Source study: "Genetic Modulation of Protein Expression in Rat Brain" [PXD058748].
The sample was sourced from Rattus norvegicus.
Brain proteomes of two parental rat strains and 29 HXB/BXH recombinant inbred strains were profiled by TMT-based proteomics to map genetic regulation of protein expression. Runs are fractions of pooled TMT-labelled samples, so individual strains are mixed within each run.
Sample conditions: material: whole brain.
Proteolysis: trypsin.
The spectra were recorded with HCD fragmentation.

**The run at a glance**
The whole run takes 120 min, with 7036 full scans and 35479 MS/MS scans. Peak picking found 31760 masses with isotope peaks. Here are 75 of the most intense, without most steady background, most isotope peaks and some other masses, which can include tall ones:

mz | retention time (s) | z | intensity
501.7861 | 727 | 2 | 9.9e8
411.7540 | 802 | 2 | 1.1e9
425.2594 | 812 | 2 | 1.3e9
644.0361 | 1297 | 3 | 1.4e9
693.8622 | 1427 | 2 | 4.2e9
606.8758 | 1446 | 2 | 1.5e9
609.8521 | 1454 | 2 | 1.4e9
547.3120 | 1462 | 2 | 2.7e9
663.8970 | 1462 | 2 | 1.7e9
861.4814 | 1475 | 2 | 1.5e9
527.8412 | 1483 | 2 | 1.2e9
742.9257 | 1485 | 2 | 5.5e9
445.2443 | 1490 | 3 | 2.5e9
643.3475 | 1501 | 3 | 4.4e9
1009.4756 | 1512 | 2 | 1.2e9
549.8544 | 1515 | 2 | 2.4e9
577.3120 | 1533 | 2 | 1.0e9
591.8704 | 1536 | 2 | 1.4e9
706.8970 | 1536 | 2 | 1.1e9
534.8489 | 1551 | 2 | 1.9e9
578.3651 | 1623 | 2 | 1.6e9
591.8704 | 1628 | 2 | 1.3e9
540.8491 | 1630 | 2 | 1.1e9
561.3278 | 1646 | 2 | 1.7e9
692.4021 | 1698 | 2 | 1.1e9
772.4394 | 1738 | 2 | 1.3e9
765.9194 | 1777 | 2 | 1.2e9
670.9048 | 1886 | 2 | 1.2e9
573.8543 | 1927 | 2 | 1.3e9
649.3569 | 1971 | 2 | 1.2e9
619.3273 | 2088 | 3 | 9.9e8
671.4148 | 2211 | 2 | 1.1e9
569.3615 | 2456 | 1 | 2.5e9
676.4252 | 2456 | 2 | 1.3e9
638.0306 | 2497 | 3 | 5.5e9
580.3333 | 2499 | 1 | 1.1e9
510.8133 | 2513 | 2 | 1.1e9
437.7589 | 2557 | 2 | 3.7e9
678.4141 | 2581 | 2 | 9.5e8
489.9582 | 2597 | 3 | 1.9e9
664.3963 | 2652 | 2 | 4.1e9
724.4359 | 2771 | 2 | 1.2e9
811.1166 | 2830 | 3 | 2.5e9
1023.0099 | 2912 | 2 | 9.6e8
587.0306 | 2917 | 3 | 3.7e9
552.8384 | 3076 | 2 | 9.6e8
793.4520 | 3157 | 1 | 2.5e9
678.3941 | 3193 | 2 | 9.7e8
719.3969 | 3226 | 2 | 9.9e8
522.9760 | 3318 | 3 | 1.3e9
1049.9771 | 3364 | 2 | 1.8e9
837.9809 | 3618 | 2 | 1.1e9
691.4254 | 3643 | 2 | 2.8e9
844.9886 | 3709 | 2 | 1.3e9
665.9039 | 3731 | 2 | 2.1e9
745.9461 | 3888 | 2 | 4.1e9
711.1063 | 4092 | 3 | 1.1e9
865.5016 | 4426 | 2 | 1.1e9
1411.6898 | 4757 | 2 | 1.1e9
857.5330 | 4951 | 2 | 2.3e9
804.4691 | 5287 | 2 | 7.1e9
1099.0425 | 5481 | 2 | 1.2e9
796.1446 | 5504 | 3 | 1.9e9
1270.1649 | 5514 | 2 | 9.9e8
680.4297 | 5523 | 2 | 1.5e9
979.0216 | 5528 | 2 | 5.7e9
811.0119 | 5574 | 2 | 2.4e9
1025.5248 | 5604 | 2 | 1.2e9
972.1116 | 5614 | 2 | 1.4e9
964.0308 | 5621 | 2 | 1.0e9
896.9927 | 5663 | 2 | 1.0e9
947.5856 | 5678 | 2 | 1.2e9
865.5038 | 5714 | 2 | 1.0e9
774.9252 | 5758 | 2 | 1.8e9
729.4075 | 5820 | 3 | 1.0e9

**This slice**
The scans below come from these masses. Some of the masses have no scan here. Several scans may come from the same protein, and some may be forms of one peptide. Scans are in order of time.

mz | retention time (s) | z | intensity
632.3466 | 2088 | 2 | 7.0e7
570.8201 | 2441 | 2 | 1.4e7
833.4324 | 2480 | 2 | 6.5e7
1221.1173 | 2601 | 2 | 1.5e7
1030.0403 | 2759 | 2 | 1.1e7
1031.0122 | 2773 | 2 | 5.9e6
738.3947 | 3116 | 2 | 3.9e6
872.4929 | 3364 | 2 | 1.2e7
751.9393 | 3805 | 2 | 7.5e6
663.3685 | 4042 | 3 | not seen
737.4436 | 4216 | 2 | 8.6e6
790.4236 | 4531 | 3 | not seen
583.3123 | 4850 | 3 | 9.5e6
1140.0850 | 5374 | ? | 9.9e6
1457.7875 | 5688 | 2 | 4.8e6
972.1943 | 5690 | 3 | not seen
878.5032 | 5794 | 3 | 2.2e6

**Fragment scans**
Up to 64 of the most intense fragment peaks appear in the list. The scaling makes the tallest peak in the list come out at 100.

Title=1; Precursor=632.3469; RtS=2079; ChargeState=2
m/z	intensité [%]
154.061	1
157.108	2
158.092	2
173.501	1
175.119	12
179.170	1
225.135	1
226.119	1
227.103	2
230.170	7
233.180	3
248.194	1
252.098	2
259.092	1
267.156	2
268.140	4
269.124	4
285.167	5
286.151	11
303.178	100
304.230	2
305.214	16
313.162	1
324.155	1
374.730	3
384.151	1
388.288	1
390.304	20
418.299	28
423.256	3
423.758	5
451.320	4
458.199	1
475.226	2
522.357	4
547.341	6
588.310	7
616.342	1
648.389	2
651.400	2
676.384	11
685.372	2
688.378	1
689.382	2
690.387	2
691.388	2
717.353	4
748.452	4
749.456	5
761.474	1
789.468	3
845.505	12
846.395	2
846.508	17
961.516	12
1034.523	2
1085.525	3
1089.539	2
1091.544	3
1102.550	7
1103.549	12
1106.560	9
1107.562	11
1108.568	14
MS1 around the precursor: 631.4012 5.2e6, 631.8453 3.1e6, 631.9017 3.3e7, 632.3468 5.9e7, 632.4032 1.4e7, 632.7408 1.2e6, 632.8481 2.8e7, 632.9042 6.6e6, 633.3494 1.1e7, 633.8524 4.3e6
Fragment matches: y2 = 303.178, b1 = 418.299, a1 = 390.304, cleaved tag = 305.214, b6 = 961.516, y1 = 175.119, y2-NH3 = 286.151, b3 = 676.384, y5 = 588.310, b2 = 547.341, y2-H2O = 285.167, y6 = 717.353, b4 = 789.468, y7 = 846.395, y1-NH3 = 158.092, y4 = 475.226, a3 = 648.389, y1-H2O = 157.108, y4-NH3 = 458.199, internal EE = 259.092, a4 = 761.474
Matches: {"[+304.2071]-LEELGDQR": "very strong, 99%"}
Source protein: Inositol 1,4,5-trisphosphate-gated calcium channel ITPR1 (Itpr1, P29994)

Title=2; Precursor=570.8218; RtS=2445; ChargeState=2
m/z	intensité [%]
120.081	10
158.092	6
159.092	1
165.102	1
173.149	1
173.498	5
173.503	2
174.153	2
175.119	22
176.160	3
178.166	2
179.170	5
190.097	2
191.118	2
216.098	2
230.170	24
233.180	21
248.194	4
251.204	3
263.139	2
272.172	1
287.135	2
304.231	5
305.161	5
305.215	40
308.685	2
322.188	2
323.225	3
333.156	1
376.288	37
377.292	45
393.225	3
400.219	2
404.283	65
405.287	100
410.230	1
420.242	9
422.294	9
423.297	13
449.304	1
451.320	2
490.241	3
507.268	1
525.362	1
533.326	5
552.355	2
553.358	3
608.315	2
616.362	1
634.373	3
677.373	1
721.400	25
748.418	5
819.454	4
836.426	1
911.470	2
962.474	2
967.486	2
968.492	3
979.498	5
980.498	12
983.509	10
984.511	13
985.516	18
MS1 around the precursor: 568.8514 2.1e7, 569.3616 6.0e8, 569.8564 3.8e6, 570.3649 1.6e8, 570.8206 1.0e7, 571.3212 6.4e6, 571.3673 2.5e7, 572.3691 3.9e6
Fragment matches: cleaved tag = 305.215, y6 = 721.400, y1 = 175.119, F immonium = 120.081, b1 = 420.242, y1-NH3 = 158.092, b2 = 533.326, b4 = 748.418, y2-NH3 = 305.161, b5 = 819.454, b3 = 634.373, y3 = 393.225, y4-NH3 = 490.241, y2 = 322.188, y5 = 608.315, y4 = 507.268, b3-H2O = 616.362
Matches: {"[+304.2071]-DITNAFR": "very strong, 99%"}
Source protein: Protein prenyltransferase alpha subunit repeat containing 1, isoform CRA_b (Ptar1, A6I0N9)

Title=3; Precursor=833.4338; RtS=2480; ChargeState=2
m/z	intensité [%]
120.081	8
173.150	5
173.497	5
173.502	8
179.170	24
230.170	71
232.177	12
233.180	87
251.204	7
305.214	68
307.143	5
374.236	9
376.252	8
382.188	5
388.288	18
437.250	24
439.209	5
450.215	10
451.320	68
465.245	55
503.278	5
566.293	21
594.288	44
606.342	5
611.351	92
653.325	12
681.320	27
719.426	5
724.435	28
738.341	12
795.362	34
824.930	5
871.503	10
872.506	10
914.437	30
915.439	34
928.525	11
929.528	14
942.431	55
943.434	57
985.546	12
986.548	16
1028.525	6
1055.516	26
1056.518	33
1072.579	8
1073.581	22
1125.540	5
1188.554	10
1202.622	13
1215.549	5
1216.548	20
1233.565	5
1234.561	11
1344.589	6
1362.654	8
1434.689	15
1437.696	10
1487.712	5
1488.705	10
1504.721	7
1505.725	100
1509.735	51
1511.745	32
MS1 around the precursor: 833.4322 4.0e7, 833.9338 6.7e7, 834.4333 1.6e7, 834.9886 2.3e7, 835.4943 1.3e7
Fragment matches: y2 = 611.351, y1 = 451.320, cleaved tag = 305.214, b6 iso1 = 943.434, b1 = 465.245, b6 = 942.431, b2 = 594.288, b5 = 795.362, a6 iso1 = 915.439, b7 iso1 = 1056.518, a6 = 914.437, y3 = 724.435, b3 = 681.320, b7 = 1055.516, a1 = 437.250, a2 = 566.293, a3 = 653.325, b4 = 738.341, y6 = 985.546, y5 = 928.525, y4 iso1 = 872.506, y4 = 871.503, F immonium = 120.081, y7 = 1072.579, b8 = 1215.549
Matches: {"[+304.2071]-C[+57.0215]ESGGFIC[+57.0215]K[+304.2071]": "very strong, 99%"}
Source protein: Inositol 1,4,5-trisphosphate-gated calcium channel ITPR1 (Itpr1, P29994)

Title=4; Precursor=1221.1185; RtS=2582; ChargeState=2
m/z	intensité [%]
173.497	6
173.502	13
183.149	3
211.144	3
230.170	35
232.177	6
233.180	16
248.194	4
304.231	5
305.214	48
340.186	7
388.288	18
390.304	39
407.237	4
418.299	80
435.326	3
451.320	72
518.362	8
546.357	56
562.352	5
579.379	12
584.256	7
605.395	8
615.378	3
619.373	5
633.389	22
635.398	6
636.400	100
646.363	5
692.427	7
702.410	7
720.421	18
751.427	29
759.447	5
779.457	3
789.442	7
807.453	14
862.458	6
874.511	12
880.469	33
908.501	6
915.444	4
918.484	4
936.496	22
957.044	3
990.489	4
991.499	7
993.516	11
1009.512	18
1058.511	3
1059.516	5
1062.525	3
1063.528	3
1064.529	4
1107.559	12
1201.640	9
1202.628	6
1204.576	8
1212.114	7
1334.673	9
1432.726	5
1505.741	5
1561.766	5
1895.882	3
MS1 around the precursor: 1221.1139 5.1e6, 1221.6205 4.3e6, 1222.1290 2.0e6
Fragment matches: y3 = 636.400, b1 = 418.299, y1 = 451.320, b2 = 546.357, cleaved tag = 305.214, a1 = 390.304, y5 = 880.469, y4 = 751.427, b6 = 936.496, b3 = 633.389, y6 = 1009.512, b4 = 720.421, b5 = 807.453, y2 = 579.379, b8 = 1107.559, b7 = 993.516, y8-H2O = 1201.640, y9 = 1334.673, a2 = 518.362, b9-H2O = 1204.576, a3 = 605.395, y6-H2O = 991.499, b4-H2O = 702.410, a4 = 692.427, p-H2O++ = 1212.114, internal PLEED = 584.256, internal PLE = 340.186, b5-H2O = 789.442, a6 = 908.501, y8-NH3 = 1202.628, y5-H2O = 862.458, b12 = 1561.766, b11 = 1432.726, y11 = 1505.741, y2-NH3 = 562.352, y3-NH3 = 619.373, b6-H2O = 918.484, b3-H2O = 615.378, internal PL-CO = 183.149, a5 = 779.457, internal PL = 211.144, y15 = 1895.882
Matches: {"[+304.2071]-LQSSSEGNDPLEEDGQK[+304.2071]": "very strong, 99%"}
Source protein: Small ribosomal subunit protein mS23 (Mrps23, D3ZIN7)

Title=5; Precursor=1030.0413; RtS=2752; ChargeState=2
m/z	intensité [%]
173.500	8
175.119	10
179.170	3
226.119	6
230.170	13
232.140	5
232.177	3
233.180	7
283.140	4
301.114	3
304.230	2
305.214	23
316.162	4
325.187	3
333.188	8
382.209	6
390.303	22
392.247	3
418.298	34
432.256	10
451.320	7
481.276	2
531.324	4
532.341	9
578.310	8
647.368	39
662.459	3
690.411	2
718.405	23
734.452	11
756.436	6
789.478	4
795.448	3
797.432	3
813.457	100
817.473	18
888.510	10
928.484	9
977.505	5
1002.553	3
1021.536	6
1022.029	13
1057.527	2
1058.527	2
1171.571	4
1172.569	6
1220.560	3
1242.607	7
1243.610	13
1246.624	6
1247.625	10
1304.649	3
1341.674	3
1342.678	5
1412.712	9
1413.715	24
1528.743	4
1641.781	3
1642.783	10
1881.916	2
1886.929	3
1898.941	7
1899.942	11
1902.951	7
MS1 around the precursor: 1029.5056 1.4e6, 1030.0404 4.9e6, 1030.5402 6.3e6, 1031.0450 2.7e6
Fragment matches: y8 = 813.457, b3 = 647.368, b1 = 418.298, b4 = 718.405, cleaved tag = 305.214, a1 = 390.303, b5 = 817.473, p-NH3++ iso1 = 1022.029, y1 = 175.119, b6 = 888.510, y4 = 432.256, b2 = 532.341, y9 = 928.484, y14 = 1412.712, y3 = 333.188, y12 = 1242.607, b9 = 1246.624, internal PQ = 226.119, internal GPQV = 382.209, y7 = 756.436, p-NH3++ = 1021.536, y13 iso1 = 1342.678, y2 = 232.140, internal GPQ = 283.140, y3-NH3 = 316.162, a5 = 789.478, b12 = 1528.743, y5 = 531.324, y11 = 1171.571, y13 = 1341.674, y8-H2O = 795.448, internal PQV = 325.187, b7 = 1002.553, internal NDA = 301.114, y16 = 1641.781, y10 iso1 = 1058.527, a4 = 690.411, y10 = 1057.527
Matches: {"[+304.2071]-INDAVANEDGPQVVTGR": "very strong, 99%"}
Source protein: Phosphatidylinositol transfer protein, membrane-associated 2 (Pitpnm2, A0A8I6AUE0)

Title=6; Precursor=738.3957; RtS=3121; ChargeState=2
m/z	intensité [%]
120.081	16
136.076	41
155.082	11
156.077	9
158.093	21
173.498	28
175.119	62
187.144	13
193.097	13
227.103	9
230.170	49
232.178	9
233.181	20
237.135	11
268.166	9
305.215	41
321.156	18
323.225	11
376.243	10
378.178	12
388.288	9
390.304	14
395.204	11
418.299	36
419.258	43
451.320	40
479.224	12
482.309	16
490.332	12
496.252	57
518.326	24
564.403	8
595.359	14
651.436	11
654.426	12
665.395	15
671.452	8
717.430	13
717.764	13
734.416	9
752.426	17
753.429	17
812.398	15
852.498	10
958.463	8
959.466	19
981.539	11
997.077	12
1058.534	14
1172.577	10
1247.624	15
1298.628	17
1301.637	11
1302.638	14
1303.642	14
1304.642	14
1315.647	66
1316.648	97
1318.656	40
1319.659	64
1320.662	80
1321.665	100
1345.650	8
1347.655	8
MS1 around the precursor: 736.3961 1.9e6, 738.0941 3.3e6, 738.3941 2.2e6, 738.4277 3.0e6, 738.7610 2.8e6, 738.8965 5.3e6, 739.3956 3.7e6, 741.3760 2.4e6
Fragment matches: y1 = 175.119, y4 = 496.252, b1 = 419.258, Y immonium = 136.076, cleaved tag = 305.215, b2 = 518.326, y1-NH3 = 158.093, y2-NH3 = 321.156, b4 = 752.426, F immonium = 120.081, b3 = 665.395, a2 = 490.332, y4-NH3 = 479.224, y3-NH3 = 378.178, y3 = 395.204, b4-H2O = 734.416, y8 = 958.463
Matches: {"[+304.2071]-NVFSVETGYR": "very strong, 99%"}
Source protein: Polyglutamylase complex subunit TTLL1 (Ttll1, Q5PPI9)

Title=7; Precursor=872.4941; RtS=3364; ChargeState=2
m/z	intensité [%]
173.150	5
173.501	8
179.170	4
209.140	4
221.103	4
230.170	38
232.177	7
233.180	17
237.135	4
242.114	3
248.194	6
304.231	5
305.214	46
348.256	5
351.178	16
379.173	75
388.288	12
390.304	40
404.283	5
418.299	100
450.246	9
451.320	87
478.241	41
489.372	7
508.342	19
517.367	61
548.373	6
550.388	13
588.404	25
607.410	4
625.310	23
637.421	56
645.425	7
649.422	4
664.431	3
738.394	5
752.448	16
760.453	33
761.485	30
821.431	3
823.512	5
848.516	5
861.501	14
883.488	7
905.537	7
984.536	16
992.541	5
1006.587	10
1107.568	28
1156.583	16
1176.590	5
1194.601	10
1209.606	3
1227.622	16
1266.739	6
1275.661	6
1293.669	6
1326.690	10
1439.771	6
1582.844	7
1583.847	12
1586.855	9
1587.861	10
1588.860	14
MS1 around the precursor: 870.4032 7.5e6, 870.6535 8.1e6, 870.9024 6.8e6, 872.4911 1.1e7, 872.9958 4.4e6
Fragment matches: y1 = 451.320, b3 = 379.173, cleaved tag = 305.214, b4 = 478.241, y5 = 761.485, b5 = 625.310, y2 = 508.342, a3 = 351.178, y8 = 1006.587, a4 = 450.246, y7 = 905.537, b13 = 1293.669, y10 = 1266.739, y6 = 848.516, b6 = 738.394, y3 = 607.410, b7-H2O = 821.431, y4 = 664.431, b2 = 242.114
Matches: {"[+42.0106]-AQHVFLTGSPGVGK[+304.2071]": "strong, 90%"}
Source protein: AAA+ ATPase domain-containing protein (Ntpcr, A6KJ39)

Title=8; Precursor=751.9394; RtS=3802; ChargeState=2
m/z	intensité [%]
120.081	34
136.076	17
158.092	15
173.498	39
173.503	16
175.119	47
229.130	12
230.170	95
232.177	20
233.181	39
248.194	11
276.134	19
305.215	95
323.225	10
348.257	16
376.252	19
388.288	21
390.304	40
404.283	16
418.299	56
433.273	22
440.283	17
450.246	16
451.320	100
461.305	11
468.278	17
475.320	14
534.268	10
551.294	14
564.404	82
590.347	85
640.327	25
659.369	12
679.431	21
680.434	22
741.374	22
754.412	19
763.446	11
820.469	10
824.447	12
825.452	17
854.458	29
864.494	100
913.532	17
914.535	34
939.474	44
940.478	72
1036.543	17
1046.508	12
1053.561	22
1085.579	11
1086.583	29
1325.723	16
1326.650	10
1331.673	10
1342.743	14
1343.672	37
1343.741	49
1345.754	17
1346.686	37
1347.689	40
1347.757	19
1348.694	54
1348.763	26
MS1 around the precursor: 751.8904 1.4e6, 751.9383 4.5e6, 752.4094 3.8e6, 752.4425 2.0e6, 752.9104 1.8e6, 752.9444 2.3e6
Fragment matches: y1 = 451.320, cleaved tag = 305.215, b3 = 590.347, y2 = 564.404, b1 = 418.299, b6 = 939.474, a1 = 390.304, y3 = 679.431, y5 = 913.532, Y immonium = 136.076, b2 = 475.320, b5 = 824.447, y7 = 1085.579
Matches: {"[+304.2071]-LGDYADLK[+304.2071]": "very strong, 98%"}
Source protein: Spectrin alpha chain, erythrocytic 1 (Spta1, D4A678)

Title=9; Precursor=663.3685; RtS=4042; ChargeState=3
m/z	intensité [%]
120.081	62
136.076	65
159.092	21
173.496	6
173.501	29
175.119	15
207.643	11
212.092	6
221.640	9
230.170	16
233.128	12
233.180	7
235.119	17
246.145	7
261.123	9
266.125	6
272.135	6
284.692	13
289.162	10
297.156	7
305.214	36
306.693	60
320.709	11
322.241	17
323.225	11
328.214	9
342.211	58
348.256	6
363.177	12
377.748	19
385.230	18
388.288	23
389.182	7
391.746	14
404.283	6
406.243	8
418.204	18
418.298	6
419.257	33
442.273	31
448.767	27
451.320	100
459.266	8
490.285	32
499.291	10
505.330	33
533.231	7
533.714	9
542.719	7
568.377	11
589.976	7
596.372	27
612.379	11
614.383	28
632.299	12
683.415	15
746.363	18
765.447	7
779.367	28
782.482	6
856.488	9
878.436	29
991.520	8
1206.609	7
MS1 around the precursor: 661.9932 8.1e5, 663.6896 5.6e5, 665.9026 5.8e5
Fragment matches: F immonium = 120.081, b3++ = 306.693, b4++ = 342.211, cleaved tag = 305.214, b7-H2O++ = 490.285, b1 = 442.273, y7 = 878.436, y6 = 779.367, b6++ = 448.767, y3 = 418.204, b4 = 683.415, y1 = 175.119, b5++ = 391.746, y5 = 632.299, b3 = 612.379, b7++ = 499.291, y2 = 289.162, b1++ = 221.640, y8 = 991.520, y4 = 533.231, y10 = 1206.609, b5 = 782.482, y2-NH3 = 272.135
Matches: {"[+304.2071]-HLGAVNTIVFVDENR": "very strong, 99%"}
Source protein: Pre-mRNA-processing factor 17 (Cdc40, B2RYC1)

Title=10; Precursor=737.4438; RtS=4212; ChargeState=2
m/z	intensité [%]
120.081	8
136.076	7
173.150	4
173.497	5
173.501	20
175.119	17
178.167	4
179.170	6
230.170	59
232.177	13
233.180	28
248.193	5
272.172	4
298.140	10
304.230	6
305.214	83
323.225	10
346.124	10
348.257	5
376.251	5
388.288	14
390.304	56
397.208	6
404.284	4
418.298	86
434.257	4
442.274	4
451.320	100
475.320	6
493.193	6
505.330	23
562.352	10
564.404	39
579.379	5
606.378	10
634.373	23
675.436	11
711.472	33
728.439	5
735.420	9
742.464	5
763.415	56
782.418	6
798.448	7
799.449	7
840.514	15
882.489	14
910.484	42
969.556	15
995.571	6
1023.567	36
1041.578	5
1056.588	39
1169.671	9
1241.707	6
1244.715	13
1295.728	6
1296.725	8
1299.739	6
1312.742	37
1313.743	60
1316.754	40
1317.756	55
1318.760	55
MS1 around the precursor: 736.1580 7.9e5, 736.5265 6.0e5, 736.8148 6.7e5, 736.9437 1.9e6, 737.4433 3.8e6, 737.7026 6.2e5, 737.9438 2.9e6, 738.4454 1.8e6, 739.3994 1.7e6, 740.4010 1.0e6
Fragment matches: y1 = 451.320, b1 = 418.298, cleaved tag = 305.214, b4 = 763.415, a1 = 390.304, b5 = 910.484, y6 = 1056.588, y2 = 564.404, b6 = 1023.567, y3 = 711.472, b2 = 505.330, b3 = 634.373, y4 = 840.514, y5 = 969.556, a5 = 882.489, a3 = 606.378, internal SEE = 346.124, a4 = 735.420, F immonium = 120.081, internal SEEF = 493.193, a6 = 995.571, p-H2O++ = 728.439
Matches: {"[+304.2071]-ISEEFLK[+304.2071]": "very strong, 99%"}
Source protein: Cationic amino acid transporter 2 (Slc7a2, B5D5N9)

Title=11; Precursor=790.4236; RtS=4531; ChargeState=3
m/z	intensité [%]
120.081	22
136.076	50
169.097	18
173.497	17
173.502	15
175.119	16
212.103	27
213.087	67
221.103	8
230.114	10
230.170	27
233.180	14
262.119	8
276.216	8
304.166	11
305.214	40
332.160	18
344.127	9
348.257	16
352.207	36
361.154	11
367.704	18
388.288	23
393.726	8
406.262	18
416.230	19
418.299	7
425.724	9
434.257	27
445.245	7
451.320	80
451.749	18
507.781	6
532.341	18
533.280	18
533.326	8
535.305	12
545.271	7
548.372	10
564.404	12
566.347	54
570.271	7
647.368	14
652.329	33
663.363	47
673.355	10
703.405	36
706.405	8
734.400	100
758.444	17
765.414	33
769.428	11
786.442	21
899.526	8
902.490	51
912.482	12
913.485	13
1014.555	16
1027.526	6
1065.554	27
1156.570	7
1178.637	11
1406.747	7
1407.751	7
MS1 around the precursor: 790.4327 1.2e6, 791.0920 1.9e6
Fragment matches: b4 = 734.400, y1 = 451.320, y2 = 566.347, b6 = 902.490, Y immonium = 136.076, b3 = 663.363, cleaved tag = 305.214, y3++ = 352.207, y3 = 703.405, b1 = 434.257, b7 = 1065.554, internal TQ-H2O = 212.103, y4-CH4SO = 786.442, internal AP = 169.097, internal PAY = 332.160, a1 = 406.262, y6-CH4SO = 1014.555, b2 = 535.305, b8 = 1178.637, internal TQ = 230.114, internal PAYLID = 673.355, y4++ = 425.724, a4 = 706.405, y4-CH4SO++ = 393.726, y5-CH4SO = 899.526, b10 iso1 = 1407.751, internal PAYL = 445.245, b10 = 1406.747
Matches: {"[+304.2071]-ETQAPAYLIDLM[+15.9949]HDK[+304.2071]": "very strong, 99%"}
Source protein: Kinesin-associated protein 3 (Kifap3, A0A0G2K0P1)

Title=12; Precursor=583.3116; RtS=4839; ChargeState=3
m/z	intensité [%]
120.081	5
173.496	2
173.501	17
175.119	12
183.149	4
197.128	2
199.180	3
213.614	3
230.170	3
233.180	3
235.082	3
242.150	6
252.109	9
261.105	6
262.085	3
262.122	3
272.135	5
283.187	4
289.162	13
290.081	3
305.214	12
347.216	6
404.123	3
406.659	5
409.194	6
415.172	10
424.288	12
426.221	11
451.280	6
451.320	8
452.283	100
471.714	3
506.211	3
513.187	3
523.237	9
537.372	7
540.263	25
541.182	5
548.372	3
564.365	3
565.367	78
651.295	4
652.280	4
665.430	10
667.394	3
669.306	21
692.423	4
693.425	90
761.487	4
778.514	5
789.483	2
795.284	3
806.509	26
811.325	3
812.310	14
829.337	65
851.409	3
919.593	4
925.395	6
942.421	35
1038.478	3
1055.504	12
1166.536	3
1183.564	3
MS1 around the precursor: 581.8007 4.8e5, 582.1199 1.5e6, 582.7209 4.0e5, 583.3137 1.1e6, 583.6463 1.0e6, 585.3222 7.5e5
Fragment matches: b1 = 452.283, b3 = 693.425, b2 = 565.367, y6 = 829.337, y7 = 942.421, b4 = 806.509, y4 = 540.263, y5 = 669.306, y6-NH3 = 812.310, y2 = 289.162, a1 = 424.288, y8 = 1055.504, cleaved tag = 305.214, y1 = 175.119, y3 = 426.221, y6++ = 415.172, a3 = 665.430, internal NH = 252.109, y4-NH3 = 523.237, a2 = 537.372, y3-NH3 = 409.194, y7-NH3 = 925.395, internal LQ = 242.150, y6-NH3++ = 406.659, y2-NH3 = 272.135, F immonium = 120.081, internal C[+57.0215]ENH = 541.182, a4 = 778.514, b5 = 919.593, y5-H2O = 651.295, y5-NH3 = 652.280, y7++ = 471.714, internal C[+57.0215]EN = 404.123, y6-H2O = 811.325, y4-NH3++ = 262.122, y3++ = 213.614, y8-NH3 = 1038.478, y9 = 1183.564, internal C[+57.0215]E = 290.081, internal C[+57.0215]E-CO = 262.085, y9-NH3 = 1166.536, b4-NH3 = 789.483
Matches: {"[+304.2071]-FLQLLC[+57.0215]ENHNR": "very strong, 99%"}
Source protein: Inositol 1,4,5-trisphosphate-gated calcium channel ITPR1 (Itpr1, P29994) (or a close relative)

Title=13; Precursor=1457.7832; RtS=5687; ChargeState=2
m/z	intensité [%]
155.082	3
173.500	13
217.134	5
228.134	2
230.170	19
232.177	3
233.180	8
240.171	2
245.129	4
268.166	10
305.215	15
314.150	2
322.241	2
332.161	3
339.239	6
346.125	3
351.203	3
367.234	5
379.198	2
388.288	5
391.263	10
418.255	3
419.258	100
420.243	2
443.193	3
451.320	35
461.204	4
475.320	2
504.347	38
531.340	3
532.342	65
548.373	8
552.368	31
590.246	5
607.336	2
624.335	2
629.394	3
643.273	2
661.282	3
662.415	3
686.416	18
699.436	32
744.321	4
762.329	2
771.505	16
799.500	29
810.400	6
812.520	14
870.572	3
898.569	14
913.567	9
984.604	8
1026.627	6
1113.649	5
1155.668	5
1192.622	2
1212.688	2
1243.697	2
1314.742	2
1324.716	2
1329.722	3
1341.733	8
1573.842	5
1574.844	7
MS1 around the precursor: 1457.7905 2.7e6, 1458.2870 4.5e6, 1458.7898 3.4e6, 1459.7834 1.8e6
Fragment matches: b1 = 419.258, b2 = 532.342, a2 = 504.347, y1 = 451.320, y3 = 699.436, y2 = 552.368, b5 = 799.500, b4 = 686.416, a5 = 771.505, cleaved tag = 305.215, y4 = 812.520, b6 = 898.569, a1 = 391.263, internal LPG = 268.166, y5 = 913.567, y6 = 984.604, b10 = 1341.733, y11 iso1 = 1574.844, b7 = 1026.627, internal PGLV = 367.234, y11 = 1573.842, internal PF-CO = 217.134, b8 = 1155.668, internal PFSEE = 590.246, y7 = 1113.649, internal EPFS = 461.204, internal PF = 245.129, internal PG = 155.082, b3 = 629.394, internal PFS = 332.161, a6 = 870.572, internal PFSEEA = 661.282, internal SEE = 346.125, y9 = 1329.722, b9 = 1212.688, internal VQ = 228.134, internal PGLVQE = 624.335, b10-NH3 = 1324.716, internal PFS-H2O = 314.150
Matches: {"[+304.2071]-NLPGLVQEGEPFSEEATLFTK[+304.2071]": "very strong, 99%"}
Source protein: Staphylococcal nuclease domain-containing protein 1 (Snd1, Q66X93)

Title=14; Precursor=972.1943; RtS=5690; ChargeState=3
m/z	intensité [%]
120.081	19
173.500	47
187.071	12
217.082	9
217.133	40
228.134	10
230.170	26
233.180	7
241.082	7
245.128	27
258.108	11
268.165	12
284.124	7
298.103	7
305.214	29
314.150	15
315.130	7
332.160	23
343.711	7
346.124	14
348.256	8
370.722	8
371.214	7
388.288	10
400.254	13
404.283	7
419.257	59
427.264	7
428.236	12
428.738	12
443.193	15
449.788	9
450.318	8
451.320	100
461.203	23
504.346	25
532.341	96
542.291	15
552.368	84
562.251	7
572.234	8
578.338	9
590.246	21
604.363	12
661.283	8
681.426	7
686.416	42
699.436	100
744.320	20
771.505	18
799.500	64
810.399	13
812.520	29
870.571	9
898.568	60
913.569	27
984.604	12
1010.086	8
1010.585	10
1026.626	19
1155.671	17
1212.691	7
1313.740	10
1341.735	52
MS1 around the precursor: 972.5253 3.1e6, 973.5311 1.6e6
Same neutral mass as scan 13, in a different charge state and at about the same time. The peaks in common include scan 13's b9, b10, y1, y2, y3, y4, y5 and y6.
Fragment matches: y1 = 451.320, y3 = 699.436, b2 = 532.341, y2 = 552.368, b5 = 799.500, b6 = 898.568, b1 = 419.257, b10 = 1341.735, b4 = 686.416, internal PF-CO = 217.133, y4 = 812.520, cleaved tag = 305.214, internal PF = 245.128, y5 = 913.569, a2 = 504.346, internal PFS = 332.160, internal EPFS = 461.203, internal PFSEE = 590.246, b7 = 1026.626, F immonium = 120.081, a5 = 771.505, b8 = 1155.671, internal PFS-H2O = 314.150, internal SEE = 346.124, y6 = 984.604, internal LPG = 268.165, internal EG = 187.071, internal QE = 258.108, internal VQ = 228.134, a10 = 1313.740, internal SE = 217.082, a6 = 870.571, internal PFSEEA = 661.283, internal GEP = 284.124, internal QEG = 315.130, b9 = 1212.691, y3-H2O = 681.426
Matches: {"[+304.2071]-NLPGLVQEGEPFSEEATLFTK[+304.2071]": "very strong, 99%"}
Source protein: Staphylococcal nuclease domain-containing protein 1 (Snd1, Q66X93)

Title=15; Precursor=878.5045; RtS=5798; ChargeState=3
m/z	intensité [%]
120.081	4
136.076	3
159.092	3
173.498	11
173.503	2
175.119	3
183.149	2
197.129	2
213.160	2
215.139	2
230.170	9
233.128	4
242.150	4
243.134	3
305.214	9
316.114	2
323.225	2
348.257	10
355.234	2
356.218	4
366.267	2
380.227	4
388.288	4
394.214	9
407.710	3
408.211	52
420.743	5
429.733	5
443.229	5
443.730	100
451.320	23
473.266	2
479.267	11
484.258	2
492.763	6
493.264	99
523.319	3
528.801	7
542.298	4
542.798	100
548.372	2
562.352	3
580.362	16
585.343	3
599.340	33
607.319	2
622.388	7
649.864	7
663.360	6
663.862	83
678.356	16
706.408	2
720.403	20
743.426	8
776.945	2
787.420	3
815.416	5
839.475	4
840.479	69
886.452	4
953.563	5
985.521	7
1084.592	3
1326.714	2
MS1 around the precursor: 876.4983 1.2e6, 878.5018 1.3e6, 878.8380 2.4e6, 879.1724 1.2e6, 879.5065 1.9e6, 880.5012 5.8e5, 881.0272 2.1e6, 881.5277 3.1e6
Fragment matches: b6++ = 443.730, b8++ = 542.798, b7++ = 493.264, b10++ = 663.862, y4 = 840.479, b5++ = 408.211, b9++ = 599.340, y1 = 451.320, b11++ = 720.403, y2 = 580.362, b4 = 678.356, cleaved tag = 305.214, y3 = 743.426, b7 = 985.521, y5 = 953.563, b5 = 815.416, y4++ = 420.743, internal LEL = 356.218, b6 = 886.452, internal LQ = 242.150, Y immonium = 136.076, b8 = 1084.592, internal LE = 243.134, a5 = 787.420, y2-H2O = 562.352, b12++ = 776.945, internal LLQ = 355.234, b3 = 607.319, internal VL = 213.160, b10 = 1326.714, internal LE-CO = 215.139, b7-H2O++ = 484.258
Matches: {"[+304.2071]-NMGAHAVVLELLQIPYEK[+304.2071]": "very strong, 99%"}
Source protein: Inositol 1,4,5-trisphosphate-gated calcium channel ITPR1 (Itpr1, P29994)

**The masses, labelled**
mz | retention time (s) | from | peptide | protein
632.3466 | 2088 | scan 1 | [+304.2071]-LEELGDQR | Itpr1
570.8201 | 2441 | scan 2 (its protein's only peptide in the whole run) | [+304.2071]-DITNAFR | Ptar1 (rests on one peptide)
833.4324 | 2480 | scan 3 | [+304.2071]-C[+57.0215]ESGGFIC[+57.0215]K[+304.2071] | Itpr1
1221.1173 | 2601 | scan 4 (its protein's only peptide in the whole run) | [+304.2071]-LQSSSEGNDPLEEDGQK[+304.2071] | Mrps23 (rests on one peptide)
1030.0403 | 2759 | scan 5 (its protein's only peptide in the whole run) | [+304.2071]-INDAVANEDGPQVVTGR | Pitpnm2 (rests on one peptide)
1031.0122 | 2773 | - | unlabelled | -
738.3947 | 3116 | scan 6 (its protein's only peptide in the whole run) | [+304.2071]-NVFSVETGYR | Ttll1 (rests on one peptide)
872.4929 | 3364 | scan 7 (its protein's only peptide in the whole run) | [+42.0106]-AQHVFLTGSPGVGK[+304.2071] | Ntpcr (rests on one peptide)
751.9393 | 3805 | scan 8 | [+304.2071]-LGDYADLK[+304.2071] | Spta1
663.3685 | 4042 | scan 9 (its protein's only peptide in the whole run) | [+304.2071]-HLGAVNTIVFVDENR | Cdc40 (rests on one peptide)
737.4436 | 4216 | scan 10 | [+304.2071]-ISEEFLK[+304.2071] | Slc7a2
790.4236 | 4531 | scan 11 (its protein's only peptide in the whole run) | [+304.2071]-ETQAPAYLIDLM[+15.9949]HDK[+304.2071] | Kifap3 (rests on one peptide)
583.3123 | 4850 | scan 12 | [+304.2071]-FLQLLC[+57.0215]ENHNR | Itpr1 (or a close relative)
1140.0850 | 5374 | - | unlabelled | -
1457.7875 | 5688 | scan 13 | [+304.2071]-NLPGLVQEGEPFSEEATLFTK[+304.2071] | Snd1
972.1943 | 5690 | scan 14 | [+304.2071]-NLPGLVQEGEPFSEEATLFTK[+304.2071] | Snd1
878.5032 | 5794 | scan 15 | [+304.2071]-NMGAHAVVLELLQIPYEK[+304.2071] | Itpr1

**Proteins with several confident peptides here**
- Scans 1, 3, 12 and 15: 4 peptides of Inositol 1,4,5-trisphosphate-gated calcium channel ITPR1 (Itpr1, P29994). These scans cover residues 538-545, 1207-1224, 1647-1655 and 1972-1982 of its 2750 residues. 1 of the peptides could also come from a close relative.